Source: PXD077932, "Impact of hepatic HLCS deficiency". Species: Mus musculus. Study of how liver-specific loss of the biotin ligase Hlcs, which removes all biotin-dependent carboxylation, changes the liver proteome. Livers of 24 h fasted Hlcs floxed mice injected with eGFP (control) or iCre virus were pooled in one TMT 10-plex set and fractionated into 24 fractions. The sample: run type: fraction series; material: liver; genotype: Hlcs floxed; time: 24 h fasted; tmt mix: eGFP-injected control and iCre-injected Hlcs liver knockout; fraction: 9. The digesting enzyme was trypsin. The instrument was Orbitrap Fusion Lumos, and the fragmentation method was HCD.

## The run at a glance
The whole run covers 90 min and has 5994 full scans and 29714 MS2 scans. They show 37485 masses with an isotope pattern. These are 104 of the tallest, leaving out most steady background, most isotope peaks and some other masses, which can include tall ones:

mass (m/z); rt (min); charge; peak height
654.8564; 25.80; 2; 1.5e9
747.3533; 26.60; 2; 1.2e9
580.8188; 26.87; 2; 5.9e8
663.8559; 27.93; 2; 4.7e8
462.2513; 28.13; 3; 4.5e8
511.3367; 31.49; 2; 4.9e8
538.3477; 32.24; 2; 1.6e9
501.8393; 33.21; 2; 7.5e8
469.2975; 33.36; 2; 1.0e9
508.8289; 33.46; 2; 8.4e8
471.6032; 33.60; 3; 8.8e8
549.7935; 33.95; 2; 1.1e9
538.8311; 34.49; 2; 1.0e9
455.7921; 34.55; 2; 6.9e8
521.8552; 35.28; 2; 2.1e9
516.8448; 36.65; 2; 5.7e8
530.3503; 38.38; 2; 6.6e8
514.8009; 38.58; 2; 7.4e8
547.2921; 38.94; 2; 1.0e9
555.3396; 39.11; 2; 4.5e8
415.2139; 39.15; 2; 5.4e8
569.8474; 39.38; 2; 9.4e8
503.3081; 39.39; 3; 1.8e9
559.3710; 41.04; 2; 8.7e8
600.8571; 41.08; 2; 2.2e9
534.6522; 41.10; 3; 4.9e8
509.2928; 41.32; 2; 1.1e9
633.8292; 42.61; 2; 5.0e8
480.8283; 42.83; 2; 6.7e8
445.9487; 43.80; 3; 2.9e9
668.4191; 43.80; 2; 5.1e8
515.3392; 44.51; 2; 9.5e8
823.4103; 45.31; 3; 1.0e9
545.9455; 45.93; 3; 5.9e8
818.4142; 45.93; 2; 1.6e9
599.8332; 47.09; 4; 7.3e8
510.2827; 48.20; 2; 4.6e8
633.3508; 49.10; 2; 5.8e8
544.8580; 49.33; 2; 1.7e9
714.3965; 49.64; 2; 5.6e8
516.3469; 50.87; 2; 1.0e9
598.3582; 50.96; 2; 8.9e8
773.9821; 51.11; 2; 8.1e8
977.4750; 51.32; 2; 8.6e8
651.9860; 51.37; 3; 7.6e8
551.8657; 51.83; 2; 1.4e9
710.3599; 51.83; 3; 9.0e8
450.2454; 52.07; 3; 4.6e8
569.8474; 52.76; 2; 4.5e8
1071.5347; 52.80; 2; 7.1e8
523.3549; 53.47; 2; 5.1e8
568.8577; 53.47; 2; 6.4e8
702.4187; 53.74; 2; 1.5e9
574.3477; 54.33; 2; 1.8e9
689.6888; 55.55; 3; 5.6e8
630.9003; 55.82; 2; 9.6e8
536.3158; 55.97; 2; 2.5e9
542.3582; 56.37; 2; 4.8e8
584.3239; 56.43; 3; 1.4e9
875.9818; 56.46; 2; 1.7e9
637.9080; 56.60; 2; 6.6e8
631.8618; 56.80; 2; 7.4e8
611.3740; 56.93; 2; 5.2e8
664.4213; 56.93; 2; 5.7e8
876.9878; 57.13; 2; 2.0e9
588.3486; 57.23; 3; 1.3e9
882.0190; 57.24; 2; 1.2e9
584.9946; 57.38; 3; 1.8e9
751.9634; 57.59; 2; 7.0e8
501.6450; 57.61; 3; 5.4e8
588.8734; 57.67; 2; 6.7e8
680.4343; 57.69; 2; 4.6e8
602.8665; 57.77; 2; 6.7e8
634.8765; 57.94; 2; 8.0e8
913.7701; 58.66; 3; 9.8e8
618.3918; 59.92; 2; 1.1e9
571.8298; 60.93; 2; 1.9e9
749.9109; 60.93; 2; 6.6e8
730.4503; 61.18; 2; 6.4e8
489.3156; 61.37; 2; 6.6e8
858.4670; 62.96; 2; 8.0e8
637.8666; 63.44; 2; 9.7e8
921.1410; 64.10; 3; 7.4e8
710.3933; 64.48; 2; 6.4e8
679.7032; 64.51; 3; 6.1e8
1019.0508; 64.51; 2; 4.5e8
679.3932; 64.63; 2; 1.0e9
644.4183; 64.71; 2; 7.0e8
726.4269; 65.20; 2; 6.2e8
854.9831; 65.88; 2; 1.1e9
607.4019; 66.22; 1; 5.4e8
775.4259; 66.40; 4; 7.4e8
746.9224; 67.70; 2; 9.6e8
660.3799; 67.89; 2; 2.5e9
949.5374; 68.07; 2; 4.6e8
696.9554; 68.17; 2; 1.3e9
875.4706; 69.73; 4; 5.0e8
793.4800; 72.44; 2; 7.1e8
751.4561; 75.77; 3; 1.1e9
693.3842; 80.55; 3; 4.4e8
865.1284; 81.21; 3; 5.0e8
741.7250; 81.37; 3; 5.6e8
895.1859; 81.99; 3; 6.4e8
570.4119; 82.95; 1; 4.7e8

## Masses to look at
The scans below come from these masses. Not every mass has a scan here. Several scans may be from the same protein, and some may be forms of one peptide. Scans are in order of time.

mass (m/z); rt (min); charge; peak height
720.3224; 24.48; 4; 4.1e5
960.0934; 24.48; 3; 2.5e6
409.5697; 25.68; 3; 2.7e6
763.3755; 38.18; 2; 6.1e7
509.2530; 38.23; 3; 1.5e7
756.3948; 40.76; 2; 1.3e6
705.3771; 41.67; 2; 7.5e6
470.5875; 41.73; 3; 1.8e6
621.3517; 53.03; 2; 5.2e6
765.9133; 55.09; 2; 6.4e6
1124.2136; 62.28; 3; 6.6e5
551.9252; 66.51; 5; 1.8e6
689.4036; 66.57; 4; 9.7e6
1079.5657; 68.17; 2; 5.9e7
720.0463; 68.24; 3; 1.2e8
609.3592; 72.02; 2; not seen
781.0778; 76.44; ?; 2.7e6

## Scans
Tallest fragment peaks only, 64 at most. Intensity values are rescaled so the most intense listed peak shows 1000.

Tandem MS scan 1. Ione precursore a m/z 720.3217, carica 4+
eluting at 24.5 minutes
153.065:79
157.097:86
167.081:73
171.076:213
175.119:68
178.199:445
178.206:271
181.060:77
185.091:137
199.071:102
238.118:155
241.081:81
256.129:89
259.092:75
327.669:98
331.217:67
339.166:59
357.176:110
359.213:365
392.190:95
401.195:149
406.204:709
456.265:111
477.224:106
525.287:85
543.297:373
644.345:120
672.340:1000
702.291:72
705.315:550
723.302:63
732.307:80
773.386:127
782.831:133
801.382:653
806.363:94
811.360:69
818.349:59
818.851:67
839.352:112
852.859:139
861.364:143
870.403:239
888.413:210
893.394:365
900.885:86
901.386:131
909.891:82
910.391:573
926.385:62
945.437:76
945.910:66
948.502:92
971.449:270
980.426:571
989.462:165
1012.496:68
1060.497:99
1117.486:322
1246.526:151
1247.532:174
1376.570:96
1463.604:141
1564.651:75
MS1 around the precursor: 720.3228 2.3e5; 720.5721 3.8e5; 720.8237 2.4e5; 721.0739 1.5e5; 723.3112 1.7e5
Match: (tmt)-EPSEESTAPSATSEEHSSTPSDGSSR (confidence 99%)
Protein: Golgin subfamily A member 5 (Golga5, Q9QYE6)
Assigned peaks: 157.097 is PS-CO internal | 167.081 is PS-H2O internal | 175.119 is y1+ | 185.091 is PS internal | 238.118 is APS-H2O internal | 241.081 is EE-H2O internal | 256.129 is APS internal | 259.092 is EE internal | 331.217 is a1+ | 357.176 is STAP internal | 359.213 is b1+ | 406.204 is y4+ | 456.265 is b2+ | 525.287 is b3-H2O+ | 543.297 is b3+ | 644.345 is a4+ | 672.340 is b4+ | 705.315 is y7+ | 773.386 is a5+ | 801.382 is b5+ | 806.363 is y8+ | 861.364 is y17++ | 870.403 is b6-H2O+ | 888.413 is b6+ | 893.394 is y9+ | 900.885 is y18-H2O++ | 901.386 is y18-H2O++ isotope | 909.891 is y18++ | 971.449 is b7-H2O+ | 980.426 is y10+ | 989.462 is b7+ | 1060.497 is b8+ | 1117.486 is y11+ | 1246.526 is y12+ | 1247.532 is y12+ isotope

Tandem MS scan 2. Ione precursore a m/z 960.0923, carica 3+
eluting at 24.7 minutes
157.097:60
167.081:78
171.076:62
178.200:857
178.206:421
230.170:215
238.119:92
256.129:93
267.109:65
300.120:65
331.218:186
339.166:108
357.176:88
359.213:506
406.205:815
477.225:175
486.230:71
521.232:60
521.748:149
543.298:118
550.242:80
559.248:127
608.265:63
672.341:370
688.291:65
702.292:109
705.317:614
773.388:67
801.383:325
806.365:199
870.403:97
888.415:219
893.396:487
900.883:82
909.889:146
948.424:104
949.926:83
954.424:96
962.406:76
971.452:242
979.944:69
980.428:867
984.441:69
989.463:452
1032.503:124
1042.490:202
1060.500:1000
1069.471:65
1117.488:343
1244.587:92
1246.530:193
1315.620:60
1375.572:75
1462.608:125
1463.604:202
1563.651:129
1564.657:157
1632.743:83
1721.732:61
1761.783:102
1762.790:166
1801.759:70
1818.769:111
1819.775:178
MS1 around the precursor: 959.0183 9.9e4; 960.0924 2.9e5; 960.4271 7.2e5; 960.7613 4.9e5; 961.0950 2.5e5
Same neutral mass as scan 1, at another charge and at about the same time. Shared peaks include scan 1's y4+, y7+, y8+, y9+, y10+, y11+, y12+ and y18++.
Match: (tmt)-EPSEESTAPSATSEEHSSTPSDGSSR (confidence 99%)
Protein: Golgin subfamily A member 5 (Golga5, Q9QYE6)
Assigned peaks: 230.170 is cleaved tag | 238.119 is APS-H2O internal | 256.129 is APS internal | 267.109 is EH internal | 300.120 is PSD internal | 331.218 is a1+ | 357.176 is STAP internal | 359.213 is b1+ | 406.205 is y4+ | 521.232 is y5+ | 543.298 is b3+ | 550.242 is y11-H2O++ | 559.248 is y11++ | 608.265 is y6+ | 672.341 is b4+ | 688.291 is y13++ | 705.317 is y7+ | 773.388 is a5+ | 801.383 is b5+ | 806.365 is y8+ | 870.403 is b6-H2O+ | 888.415 is b6+ | 893.396 is y9+ | 900.883 is y18-H2O++ | 909.889 is y18++ | 949.926 is b16++ | 954.424 is parent-NH3+++ | 971.452 is b7-H2O+ | 980.428 is y10+ | 984.441 is b17-H2O++ | 989.463 is b7+ | 1032.503 is a8+ | 1042.490 is b8-H2O+ | 1060.500 is b8+ | 1117.488 is y11+ | 1244.587 is b10+ | 1246.530 is y12+ | 1315.620 is b11+ | 1375.572 is y13+ | 1462.608 is y14+ | 1463.604 is y14+ isotope | 1563.651 is y15+ | 1564.657 is y15+ isotope | 1632.743 is b14+ | 1721.732 is y17+ | 1761.783 is b15+ | 1762.790 is b15+ isotope | 1801.759 is y18-NH3+ | 1818.769 is y18+ | 1819.775 is y18+ isotope

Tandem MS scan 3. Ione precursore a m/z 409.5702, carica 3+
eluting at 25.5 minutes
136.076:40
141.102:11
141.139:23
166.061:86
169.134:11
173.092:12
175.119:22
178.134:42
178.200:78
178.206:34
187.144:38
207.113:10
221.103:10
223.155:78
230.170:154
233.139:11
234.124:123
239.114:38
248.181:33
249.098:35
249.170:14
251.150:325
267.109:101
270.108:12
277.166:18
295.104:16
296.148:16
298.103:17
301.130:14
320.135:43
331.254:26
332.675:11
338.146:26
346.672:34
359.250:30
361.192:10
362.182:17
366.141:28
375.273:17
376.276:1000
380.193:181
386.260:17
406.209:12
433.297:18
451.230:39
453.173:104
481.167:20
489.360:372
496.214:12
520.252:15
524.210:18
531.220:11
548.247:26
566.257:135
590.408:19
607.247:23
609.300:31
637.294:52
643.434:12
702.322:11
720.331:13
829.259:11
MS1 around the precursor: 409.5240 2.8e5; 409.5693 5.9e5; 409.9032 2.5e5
Match: LHEADATLK(tmt) (confidence 99%)
Protein: Golgin subfamily A member 5 (Golga5, Q9QYE6)
Assigned peaks: 173.092 is AT internal | 223.155 is a2+ | 230.170 is cleaved tag | 233.139 is b2-H2O+ | 239.114 is HE-CO internal | 249.098 is HE-H2O internal | 251.150 is b2+ | 267.109 is HE internal | 320.135 is HEA-H2O internal | 338.146 is HEA internal | 359.250 is y1-NH3+ | 362.182 is b3-H2O+ | 376.276 is y1+ | 380.193 is b3+ | 451.230 is b4+ | 453.173 is HEAD internal | 489.360 is y2+ | 548.247 is b5-H2O+ | 566.257 is b5+ | 590.408 is y3+ | 609.300 is a6+ | 637.294 is b6+ | 643.434 is y4-H2O+ | 720.331 is b7-H2O+

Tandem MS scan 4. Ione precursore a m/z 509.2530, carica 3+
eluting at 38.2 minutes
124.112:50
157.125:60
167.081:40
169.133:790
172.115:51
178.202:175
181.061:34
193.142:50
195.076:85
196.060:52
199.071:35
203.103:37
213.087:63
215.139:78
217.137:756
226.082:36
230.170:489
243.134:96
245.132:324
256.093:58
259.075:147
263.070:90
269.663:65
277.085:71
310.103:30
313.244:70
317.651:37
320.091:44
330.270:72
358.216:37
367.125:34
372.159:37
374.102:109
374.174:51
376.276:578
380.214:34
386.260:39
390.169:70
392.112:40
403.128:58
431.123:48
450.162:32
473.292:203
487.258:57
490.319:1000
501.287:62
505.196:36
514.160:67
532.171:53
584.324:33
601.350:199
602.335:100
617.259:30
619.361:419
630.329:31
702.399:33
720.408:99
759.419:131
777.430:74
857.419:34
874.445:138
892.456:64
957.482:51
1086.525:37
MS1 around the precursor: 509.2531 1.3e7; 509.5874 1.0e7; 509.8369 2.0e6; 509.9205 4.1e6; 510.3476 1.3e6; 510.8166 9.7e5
Match: LMIEM(ox)DGTENK(tmt) (confidence 99%)
Protein: Alpha-enolase (Eno1, P17182)
Assigned peaks: 215.139 is IE-CO internal | 217.137 is a2+ | 230.170 is cleaved tag | 243.134 is IE internal | 245.132 is b2+ | 259.075 is EM(ox)-H2O internal | 263.070 is M(ox)D internal | 277.085 is EM(ox) internal | 320.091 is M(ox)DG internal | 358.216 is b3+ | 372.159 is IEM(ox)-H2O internal | 374.102 is EM(ox)D-H2O internal | 374.174 is MIE internal | 376.276 is y1+ | 380.214 is y5-H2O++ | 390.169 is IEM(ox) internal | 392.112 is EM(ox)D internal | 473.292 is y2-NH3+ | 487.258 is b4+ | 490.319 is y2+ | 505.196 is IEM(ox)D internal | 601.350 is y3-H2O+ | 602.335 is y3-NH3+ | 619.361 is y3+ | 702.399 is y4-H2O+ | 720.408 is y4+ | 759.419 is y5-H2O+ | 777.430 is y5+ | 874.445 is y6-H2O+ | 892.456 is y6+

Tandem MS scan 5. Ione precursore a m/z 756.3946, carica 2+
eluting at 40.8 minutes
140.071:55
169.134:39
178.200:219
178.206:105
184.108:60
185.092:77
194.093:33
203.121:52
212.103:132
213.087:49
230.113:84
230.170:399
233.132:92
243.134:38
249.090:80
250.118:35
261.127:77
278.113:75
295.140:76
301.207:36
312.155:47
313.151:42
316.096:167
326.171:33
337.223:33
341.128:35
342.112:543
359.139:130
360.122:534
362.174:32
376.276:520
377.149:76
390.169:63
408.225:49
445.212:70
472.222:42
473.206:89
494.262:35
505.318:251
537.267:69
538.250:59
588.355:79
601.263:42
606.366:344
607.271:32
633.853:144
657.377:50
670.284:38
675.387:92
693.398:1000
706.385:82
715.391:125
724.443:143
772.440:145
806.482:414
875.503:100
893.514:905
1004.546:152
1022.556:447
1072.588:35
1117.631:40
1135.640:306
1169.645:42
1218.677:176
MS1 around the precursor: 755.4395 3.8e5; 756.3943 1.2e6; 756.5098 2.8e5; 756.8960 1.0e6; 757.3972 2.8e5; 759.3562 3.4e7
Match: QTM(ox)LESLSTEK(tmt) (confidence 99%)
Protein: Golgin subfamily A member 5 (Golga5, Q9QYE6)
Assigned peaks: 212.103 is b2-H2O+ | 213.087 is b2-NH3+ | 230.113 is b2+ | 230.170 is cleaved tag | 233.132 is M(ox)L-CO internal | 243.134 is LE internal | 249.090 is TM(ox) internal | 261.127 is M(ox)L internal | 313.151 is b3-CH4SO+ | 359.139 is b3-H2O+ | 360.122 is b3-NH3+ | 362.174 is TM(ox)L internal | 376.276 is y1+ | 377.149 is b3+ | 390.169 is M(ox)LE internal | 472.222 is b4-H2O+ | 473.206 is b4-NH3+ | 505.318 is y2+ | 588.355 is y3-H2O+ | 601.263 is b5-H2O+ | 606.366 is y3+ | 675.387 is y4-H2O+ | 693.398 is y4+ | 806.482 is y5+ | 875.503 is y6-H2O+ | 893.514 is y6+ | 1004.546 is y7-H2O+ | 1022.556 is y7+ | 1117.631 is y8-H2O+ | 1135.640 is y8+ | 1218.677 is y9-CH4SO+

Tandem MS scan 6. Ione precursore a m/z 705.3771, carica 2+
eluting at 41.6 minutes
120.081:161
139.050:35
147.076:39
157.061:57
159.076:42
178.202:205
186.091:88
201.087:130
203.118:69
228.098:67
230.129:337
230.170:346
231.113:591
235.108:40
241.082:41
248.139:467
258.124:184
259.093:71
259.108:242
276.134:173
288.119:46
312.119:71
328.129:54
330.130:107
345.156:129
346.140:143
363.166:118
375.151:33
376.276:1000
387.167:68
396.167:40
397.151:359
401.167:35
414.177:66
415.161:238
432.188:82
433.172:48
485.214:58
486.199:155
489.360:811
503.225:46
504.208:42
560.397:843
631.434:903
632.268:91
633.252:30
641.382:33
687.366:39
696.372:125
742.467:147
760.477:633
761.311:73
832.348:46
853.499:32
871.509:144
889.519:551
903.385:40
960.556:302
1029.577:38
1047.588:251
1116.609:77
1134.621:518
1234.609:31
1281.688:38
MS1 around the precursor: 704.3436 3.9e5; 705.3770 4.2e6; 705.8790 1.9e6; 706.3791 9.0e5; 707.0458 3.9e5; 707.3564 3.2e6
Match: QFSSAEEAALK(tmt) (confidence 99%)
Protein: Methylcrotonoyl-CoA carboxylase beta chain, mitochondrial (Mccc2, Q3ULD5)
Assigned peaks: 120.081 is Imm-F | 159.076 is SA internal | 201.087 is AE internal | 230.170 is cleaved tag | 235.108 is FS internal | 241.082 is EE-H2O internal | 248.139 is a2+ | 258.124 is b2-H2O+ | 259.093 is EE internal | 259.108 is b2-NH3+ | 276.134 is b2+ | 288.119 is SAE internal | 312.119 is AEE-H2O internal | 330.130 is AEE internal | 345.156 is b3-H2O+ | 346.140 is b3-NH3+ | 363.166 is b3+ | 375.151 is SSAE internal | 376.276 is y1+ | 401.167 is AEEA internal | 432.188 is b4-H2O+ | 433.172 is b4-NH3+ | 489.360 is y2+ | 503.225 is b5-H2O+ | 504.208 is b5-NH3+ | 560.397 is y3+ | 631.434 is y4+ | 632.268 is b6-H2O+ | 633.252 is b6-NH3+ | 696.372 is parent-H2O++ | 742.467 is y5-H2O+ | 760.477 is y5+ | 761.311 is b7-H2O+ | 832.348 is b8-H2O+ | 871.509 is y6-H2O+ | 889.519 is y6+ | 903.385 is b9-H2O+ | 960.556 is y7+ | 1029.577 is y8-H2O+ | 1047.588 is y8+ | 1116.609 is y9-H2O+ | 1134.621 is y9+ | 1281.688 is y10+

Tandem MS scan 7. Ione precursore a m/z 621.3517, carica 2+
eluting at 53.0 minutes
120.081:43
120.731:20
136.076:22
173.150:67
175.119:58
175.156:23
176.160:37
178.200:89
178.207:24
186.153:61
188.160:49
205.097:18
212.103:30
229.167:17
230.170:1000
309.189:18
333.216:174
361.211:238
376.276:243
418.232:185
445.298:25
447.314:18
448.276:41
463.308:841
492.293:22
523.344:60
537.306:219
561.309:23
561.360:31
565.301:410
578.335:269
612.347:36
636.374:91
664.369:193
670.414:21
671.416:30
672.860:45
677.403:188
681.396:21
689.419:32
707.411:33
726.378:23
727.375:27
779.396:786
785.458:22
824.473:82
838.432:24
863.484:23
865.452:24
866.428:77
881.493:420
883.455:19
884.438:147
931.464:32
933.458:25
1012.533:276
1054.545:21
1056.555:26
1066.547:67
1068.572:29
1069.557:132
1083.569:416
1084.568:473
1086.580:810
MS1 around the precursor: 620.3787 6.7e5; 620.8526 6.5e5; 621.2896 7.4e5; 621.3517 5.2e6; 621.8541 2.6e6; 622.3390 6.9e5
Match: (tmt)-MGFVDSK(tmt) (confidence 99%)
Protein: Dipeptidyl peptidase 4 (Dpp4, P28843)
Assigned peaks: 120.081 is Imm-F | 205.097 is GF internal | 230.170 is cleaved tag | 333.216 is a1+ | 361.211 is b1+ | 376.276 is y1+ | 418.232 is b2+ | 445.298 is y2-H2O+ | 463.308 is y2+ | 537.306 is a3+ | 561.309 is y3-NH3+ | 565.301 is b3+ | 578.335 is y3+ | 612.347 is parent-H2O++ | 636.374 is a4+ | 664.369 is b4+ | 677.403 is y4+ | 779.396 is b5+ | 824.473 is y5+ | 838.432 is a6+ | 863.484 is y6-H2O+ | 866.428 is b6+ | 881.493 is y6+

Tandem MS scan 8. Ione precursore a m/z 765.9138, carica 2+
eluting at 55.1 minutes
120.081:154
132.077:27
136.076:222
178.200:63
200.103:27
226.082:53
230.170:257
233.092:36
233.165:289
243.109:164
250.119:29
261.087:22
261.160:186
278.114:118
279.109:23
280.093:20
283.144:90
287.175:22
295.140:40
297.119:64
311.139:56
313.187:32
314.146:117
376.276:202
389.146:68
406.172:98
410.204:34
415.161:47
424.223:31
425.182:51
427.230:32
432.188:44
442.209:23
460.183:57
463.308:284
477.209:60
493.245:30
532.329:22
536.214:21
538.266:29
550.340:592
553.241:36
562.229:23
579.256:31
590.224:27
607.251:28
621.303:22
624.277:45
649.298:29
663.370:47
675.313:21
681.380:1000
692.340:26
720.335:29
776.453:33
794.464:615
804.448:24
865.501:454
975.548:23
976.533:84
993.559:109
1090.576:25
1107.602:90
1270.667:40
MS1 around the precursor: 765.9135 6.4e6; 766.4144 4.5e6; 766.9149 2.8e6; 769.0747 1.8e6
Match: IFYNQAIMSSK(tmt) (confidence 99%)
Protein: Methylcrotonoyl-CoA carboxylase beta chain, mitochondrial (Mccc2, Q3ULD5)
Assigned peaks: 120.081 is Imm-F | 136.076 is Imm-Y | 200.103 is QA internal | 230.170 is cleaved tag | 233.165 is a2+ | 243.109 is NQ internal | 250.119 is YN-CO internal | 261.160 is b2+ | 278.114 is YN internal | 283.144 is FY-CO internal | 311.139 is FY internal | 313.187 is QAI internal | 314.146 is NQA internal | 376.276 is y1+ | 406.172 is YNQ internal | 424.223 is b3+ | 425.182 is FYN internal | 427.230 is NQAI internal | 463.308 is y2+ | 477.209 is YNQA internal | 532.329 is y3-H2O+ | 538.266 is b4+ | 550.340 is y3+ | 553.241 is FYNQ internal | 649.298 is b5-NH3+ | 663.370 is y4-H2O+ | 681.380 is y4+ | 720.335 is b6-NH3+ | 776.453 is y5-H2O+ | 794.464 is y5+ | 865.501 is y6+ | 975.548 is y7-H2O+ | 976.533 is y7-NH3+ | 993.559 is y7+ | 1090.576 is y8-NH3+ | 1107.602 is y8+ | 1270.667 is y9+

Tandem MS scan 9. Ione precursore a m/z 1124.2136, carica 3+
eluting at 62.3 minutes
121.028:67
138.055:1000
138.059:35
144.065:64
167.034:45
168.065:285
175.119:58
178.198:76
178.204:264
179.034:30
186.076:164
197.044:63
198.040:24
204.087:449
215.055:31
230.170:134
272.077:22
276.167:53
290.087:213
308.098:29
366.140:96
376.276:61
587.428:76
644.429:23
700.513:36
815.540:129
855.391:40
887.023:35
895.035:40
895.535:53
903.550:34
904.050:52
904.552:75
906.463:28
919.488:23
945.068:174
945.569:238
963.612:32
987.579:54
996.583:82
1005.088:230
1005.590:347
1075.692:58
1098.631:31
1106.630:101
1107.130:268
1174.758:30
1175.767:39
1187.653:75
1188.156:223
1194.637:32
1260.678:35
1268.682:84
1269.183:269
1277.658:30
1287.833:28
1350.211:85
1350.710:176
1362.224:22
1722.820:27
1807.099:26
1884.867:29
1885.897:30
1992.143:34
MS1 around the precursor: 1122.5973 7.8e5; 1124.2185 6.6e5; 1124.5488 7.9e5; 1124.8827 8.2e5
Match: (tmt)-K(tmt)LDFIVLN(HexNAc3Hex4NeuGc1)ETR (confidence 90%)
Protein: Dipeptidyl peptidase 4 (Dpp4, P28843)
Assigned peaks: 138.055 is HexNAc fragment oxonium | 144.065 is HexNAc fragment oxonium | 168.065 is HexNAc-2H2O oxonium | 175.119 is y1+ | 186.076 is HexNAc-H2O oxonium | 204.087 is HexNAc oxonium | 230.170 is cleaved tag | 276.167 is y2+ | 290.087 is NeuGc-H2O oxonium | 308.098 is NeuGc oxonium | 366.140 is HexHexNAc oxonium | 587.428 is b1+ | 644.429 is b7++ | 700.513 is b2+ | 815.540 is b3+ | 903.550 is Y0++ | 904.050 is Y0++ isotope | 904.552 is Y0++ 2nd isotope | 1005.088 is Y1++ | 1005.590 is Y1++ isotope | 1075.692 is b5+ | 1106.630 is Y2++ | 1174.758 is b6+ | 1175.767 is b6+ isotope | 1187.653 is Y3++ | 1268.682 is Y4++

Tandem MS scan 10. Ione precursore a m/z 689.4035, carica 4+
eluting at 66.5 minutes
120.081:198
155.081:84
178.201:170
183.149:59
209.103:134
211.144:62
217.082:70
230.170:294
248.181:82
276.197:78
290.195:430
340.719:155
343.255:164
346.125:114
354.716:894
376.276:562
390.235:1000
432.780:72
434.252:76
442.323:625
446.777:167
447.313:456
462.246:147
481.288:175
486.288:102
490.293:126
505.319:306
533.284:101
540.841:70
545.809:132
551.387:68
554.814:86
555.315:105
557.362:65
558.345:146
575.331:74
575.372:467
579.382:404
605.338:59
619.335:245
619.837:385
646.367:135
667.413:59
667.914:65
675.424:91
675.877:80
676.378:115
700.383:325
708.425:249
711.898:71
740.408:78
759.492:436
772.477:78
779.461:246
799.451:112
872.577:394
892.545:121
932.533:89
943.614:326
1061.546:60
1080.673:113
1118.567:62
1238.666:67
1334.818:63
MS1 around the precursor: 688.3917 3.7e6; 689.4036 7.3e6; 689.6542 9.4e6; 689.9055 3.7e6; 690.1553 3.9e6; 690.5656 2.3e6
Match: (tmt)-LVHEALSEELAGPVHALAIQAK(tmt) (confidence 99%)
Protein: BolA-like protein 1 (Bola1, Q9D8S9)
Assigned peaks: 155.081 is GP internal | 209.103 is HA internal | 217.082 is SE internal | 230.170 is cleaved tag | 290.195 is b3++ | 343.255 is b1+ | 346.125 is SEE internal | 354.716 is b4++ | 376.276 is y1+ | 390.235 is b5++ | 442.323 is b2+ | 446.777 is b6++ | 447.313 is y2+ | 481.288 is b7-H2O++ | 490.293 is b7++ | 540.841 is y8++ | 545.809 is b8-H2O++ | 551.387 is a3+ | 554.814 is b8++ | 555.315 is b8++ isotope | 557.362 is y3-H2O+ | 558.345 is y3-NH3+ | 575.372 is y3+ | 579.382 is b3+ | 619.335 is b9++ | 667.413 is y11++ | 667.914 is y11++ isotope | 675.877 is b10++ | 676.378 is b10++ isotope | 708.425 is b4+ | 759.492 is y5+ | 779.461 is b5+ | 872.577 is y6+ | 892.545 is b6+ | 943.614 is y7+ | 1080.673 is y8+

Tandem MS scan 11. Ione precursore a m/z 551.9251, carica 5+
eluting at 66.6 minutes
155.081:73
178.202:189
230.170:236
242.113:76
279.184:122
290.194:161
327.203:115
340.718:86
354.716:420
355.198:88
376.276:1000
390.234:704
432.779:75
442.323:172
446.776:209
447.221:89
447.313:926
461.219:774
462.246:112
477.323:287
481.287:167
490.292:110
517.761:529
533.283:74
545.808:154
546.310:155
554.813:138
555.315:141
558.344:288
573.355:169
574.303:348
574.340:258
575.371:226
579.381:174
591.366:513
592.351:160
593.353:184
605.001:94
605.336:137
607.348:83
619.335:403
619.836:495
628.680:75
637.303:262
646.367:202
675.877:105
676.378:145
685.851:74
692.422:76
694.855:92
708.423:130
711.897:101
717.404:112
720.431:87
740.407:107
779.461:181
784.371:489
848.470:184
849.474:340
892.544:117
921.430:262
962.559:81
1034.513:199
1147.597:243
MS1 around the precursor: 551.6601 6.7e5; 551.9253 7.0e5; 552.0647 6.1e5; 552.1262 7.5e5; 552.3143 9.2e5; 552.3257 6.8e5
Match: (tmt)-LVHEALSEELAGPVHALAIQAK(tmt) picked at isotope +1 (confidence 99%)
Protein: BolA-like protein 1 (Bola1, Q9D8S9)
Assigned peaks: 230.170 is cleaved tag | 290.194 is b3++ | 354.716 is b4++ | 376.276 is y1+ | 390.234 is b5++ | 442.323 is b2+ | 446.776 is b6++ | 447.313 is y2+ | 481.287 is b7-H2O++ | 490.292 is b7++ | 545.808 is b8-H2O++ | 546.310 is b8-H2O++ isotope | 554.813 is b8++ | 555.315 is b8++ isotope | 558.344 is y3-NH3+ | 575.371 is y3+ | 579.381 is b3+ | 619.335 is b9++ | 619.836 is b9++ isotope | 675.877 is b10++ | 676.378 is b10++ isotope | 708.423 is b4+ | 779.461 is b5+ | 892.544 is b6+

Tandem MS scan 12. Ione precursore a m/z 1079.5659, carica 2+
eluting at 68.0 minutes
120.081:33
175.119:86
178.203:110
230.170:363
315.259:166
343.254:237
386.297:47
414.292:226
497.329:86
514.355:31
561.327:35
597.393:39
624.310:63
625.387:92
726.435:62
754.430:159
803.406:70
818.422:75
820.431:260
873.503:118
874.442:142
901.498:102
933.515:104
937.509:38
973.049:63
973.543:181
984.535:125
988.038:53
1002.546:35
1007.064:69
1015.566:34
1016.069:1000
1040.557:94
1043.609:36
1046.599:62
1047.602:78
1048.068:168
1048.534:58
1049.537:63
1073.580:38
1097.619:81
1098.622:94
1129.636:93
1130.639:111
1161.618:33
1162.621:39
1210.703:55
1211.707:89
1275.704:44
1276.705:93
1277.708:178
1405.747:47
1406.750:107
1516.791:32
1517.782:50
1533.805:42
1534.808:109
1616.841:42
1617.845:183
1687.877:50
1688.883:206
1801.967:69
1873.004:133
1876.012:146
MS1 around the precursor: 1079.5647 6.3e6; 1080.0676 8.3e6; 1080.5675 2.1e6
Match: (tmt)-LAM(ox)QEFM(ox)ILPVGASSFR (confidence 99%)
Protein: Alpha-enolase (Eno1, P17182)
Assigned peaks: 120.081 is Imm-F | 175.119 is y1+ | 230.170 is cleaved tag | 315.259 is a1+ | 343.254 is b1+ | 386.297 is a2+ | 414.292 is b2+ | 497.329 is b3-CH4SO+ | 561.327 is b3+ | 624.310 is y6+ | 625.387 is b4-CH4SO+ | 754.430 is b5-CH4SO+ | 803.406 is y8-NH3+ | 818.422 is b5+ | 820.431 is y8+ | 901.498 is b6-CH4SO+ | 933.515 is y9+ | 1046.599 is y10+ | 1047.602 is y10+ isotope | 1048.534 is b7-CH4SO+ | 1049.537 is b7-CH4SO+ isotope | 1129.636 is y11-CH4SO+ | 1130.639 is y11-CH4SO+ isotope | 1161.618 is b8-CH4SO+ | 1162.621 is b8-CH4SO+ isotope | 1276.705 is y12-CH4SO+ | 1405.747 is y13-CH4SO+ | 1517.782 is b11-NH3+ | 1533.805 is y14-CH4SO+ | 1534.808 is b11+

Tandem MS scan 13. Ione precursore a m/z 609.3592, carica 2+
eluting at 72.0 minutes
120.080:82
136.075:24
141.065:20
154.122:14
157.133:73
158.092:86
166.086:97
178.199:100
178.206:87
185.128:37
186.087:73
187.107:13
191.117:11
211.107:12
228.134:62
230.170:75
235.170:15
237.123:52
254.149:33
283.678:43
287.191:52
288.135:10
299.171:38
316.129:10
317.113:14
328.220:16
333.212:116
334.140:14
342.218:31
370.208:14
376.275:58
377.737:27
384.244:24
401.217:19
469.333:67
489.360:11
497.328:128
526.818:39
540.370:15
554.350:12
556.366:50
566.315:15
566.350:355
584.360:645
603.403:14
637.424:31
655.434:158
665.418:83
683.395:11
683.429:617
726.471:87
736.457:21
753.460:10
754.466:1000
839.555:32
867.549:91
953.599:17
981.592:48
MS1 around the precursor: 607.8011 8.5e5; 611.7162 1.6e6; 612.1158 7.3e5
Match: not identified

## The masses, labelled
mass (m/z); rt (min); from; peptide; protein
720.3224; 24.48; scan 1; (tmt)-EPSEESTAPSATSEEHSSTPSDGSSR; Golga5
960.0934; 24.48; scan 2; (tmt)-EPSEESTAPSATSEEHSSTPSDGSSR; Golga5
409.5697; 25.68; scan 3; LHEADATLK(tmt); Golga5
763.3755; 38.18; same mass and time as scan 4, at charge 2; LMIEM(ox)DGTENK(tmt); Eno1
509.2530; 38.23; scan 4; LMIEM(ox)DGTENK(tmt); Eno1
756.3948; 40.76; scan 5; QTM(ox)LESLSTEK(tmt); Golga5
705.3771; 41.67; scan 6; QFSSAEEAALK(tmt); Mccc2
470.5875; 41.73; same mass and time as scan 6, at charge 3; QFSSAEEAALK(tmt); Mccc2
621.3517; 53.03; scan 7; (tmt)-MGFVDSK(tmt); Dpp4
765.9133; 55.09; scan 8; IFYNQAIMSSK(tmt); Mccc2
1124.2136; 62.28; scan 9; (tmt)-K(tmt)LDFIVLN(HexNAc3Hex4NeuGc1)ETR; Dpp4
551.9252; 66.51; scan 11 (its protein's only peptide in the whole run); (tmt)-LVHEALSEELAGPVHALAIQAK(tmt) picked at isotope +1; Bola1 (rests on one peptide)
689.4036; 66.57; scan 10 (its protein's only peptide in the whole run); (tmt)-LVHEALSEELAGPVHALAIQAK(tmt); Bola1 (rests on one peptide)
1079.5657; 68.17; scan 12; (tmt)-LAM(ox)QEFM(ox)ILPVGASSFR; Eno1
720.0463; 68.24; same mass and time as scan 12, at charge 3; (tmt)-LAM(ox)QEFM(ox)ILPVGASSFR; Eno1
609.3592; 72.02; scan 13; unassigned; -
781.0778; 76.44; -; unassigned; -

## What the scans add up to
- Scans 1, 2, 3 and 5: 3 peptides of Golgin subfamily A member 5 (Golga5, Q9QYE6). These scans cover residues 193-218, 352-360 and 600-610 of its 729 residues.
- Scans 4 and 12: 2 peptides of Alpha-enolase (Eno1, P17182). These scans cover residues 93-103 and 163-179 of its 434 residues.
- Scans 6 and 8: 2 peptides of Methylcrotonoyl-CoA carboxylase beta chain, mitochondrial (Mccc2, Q3ULD5). These scans cover residues 194-204 and 496-506 of its 563 residues.
- Scans 7 and 9: 2 peptides of Dipeptidyl peptidase 4 (Dpp4, P28843). These scans cover residues 507-517 and 610-616 of its 760 residues.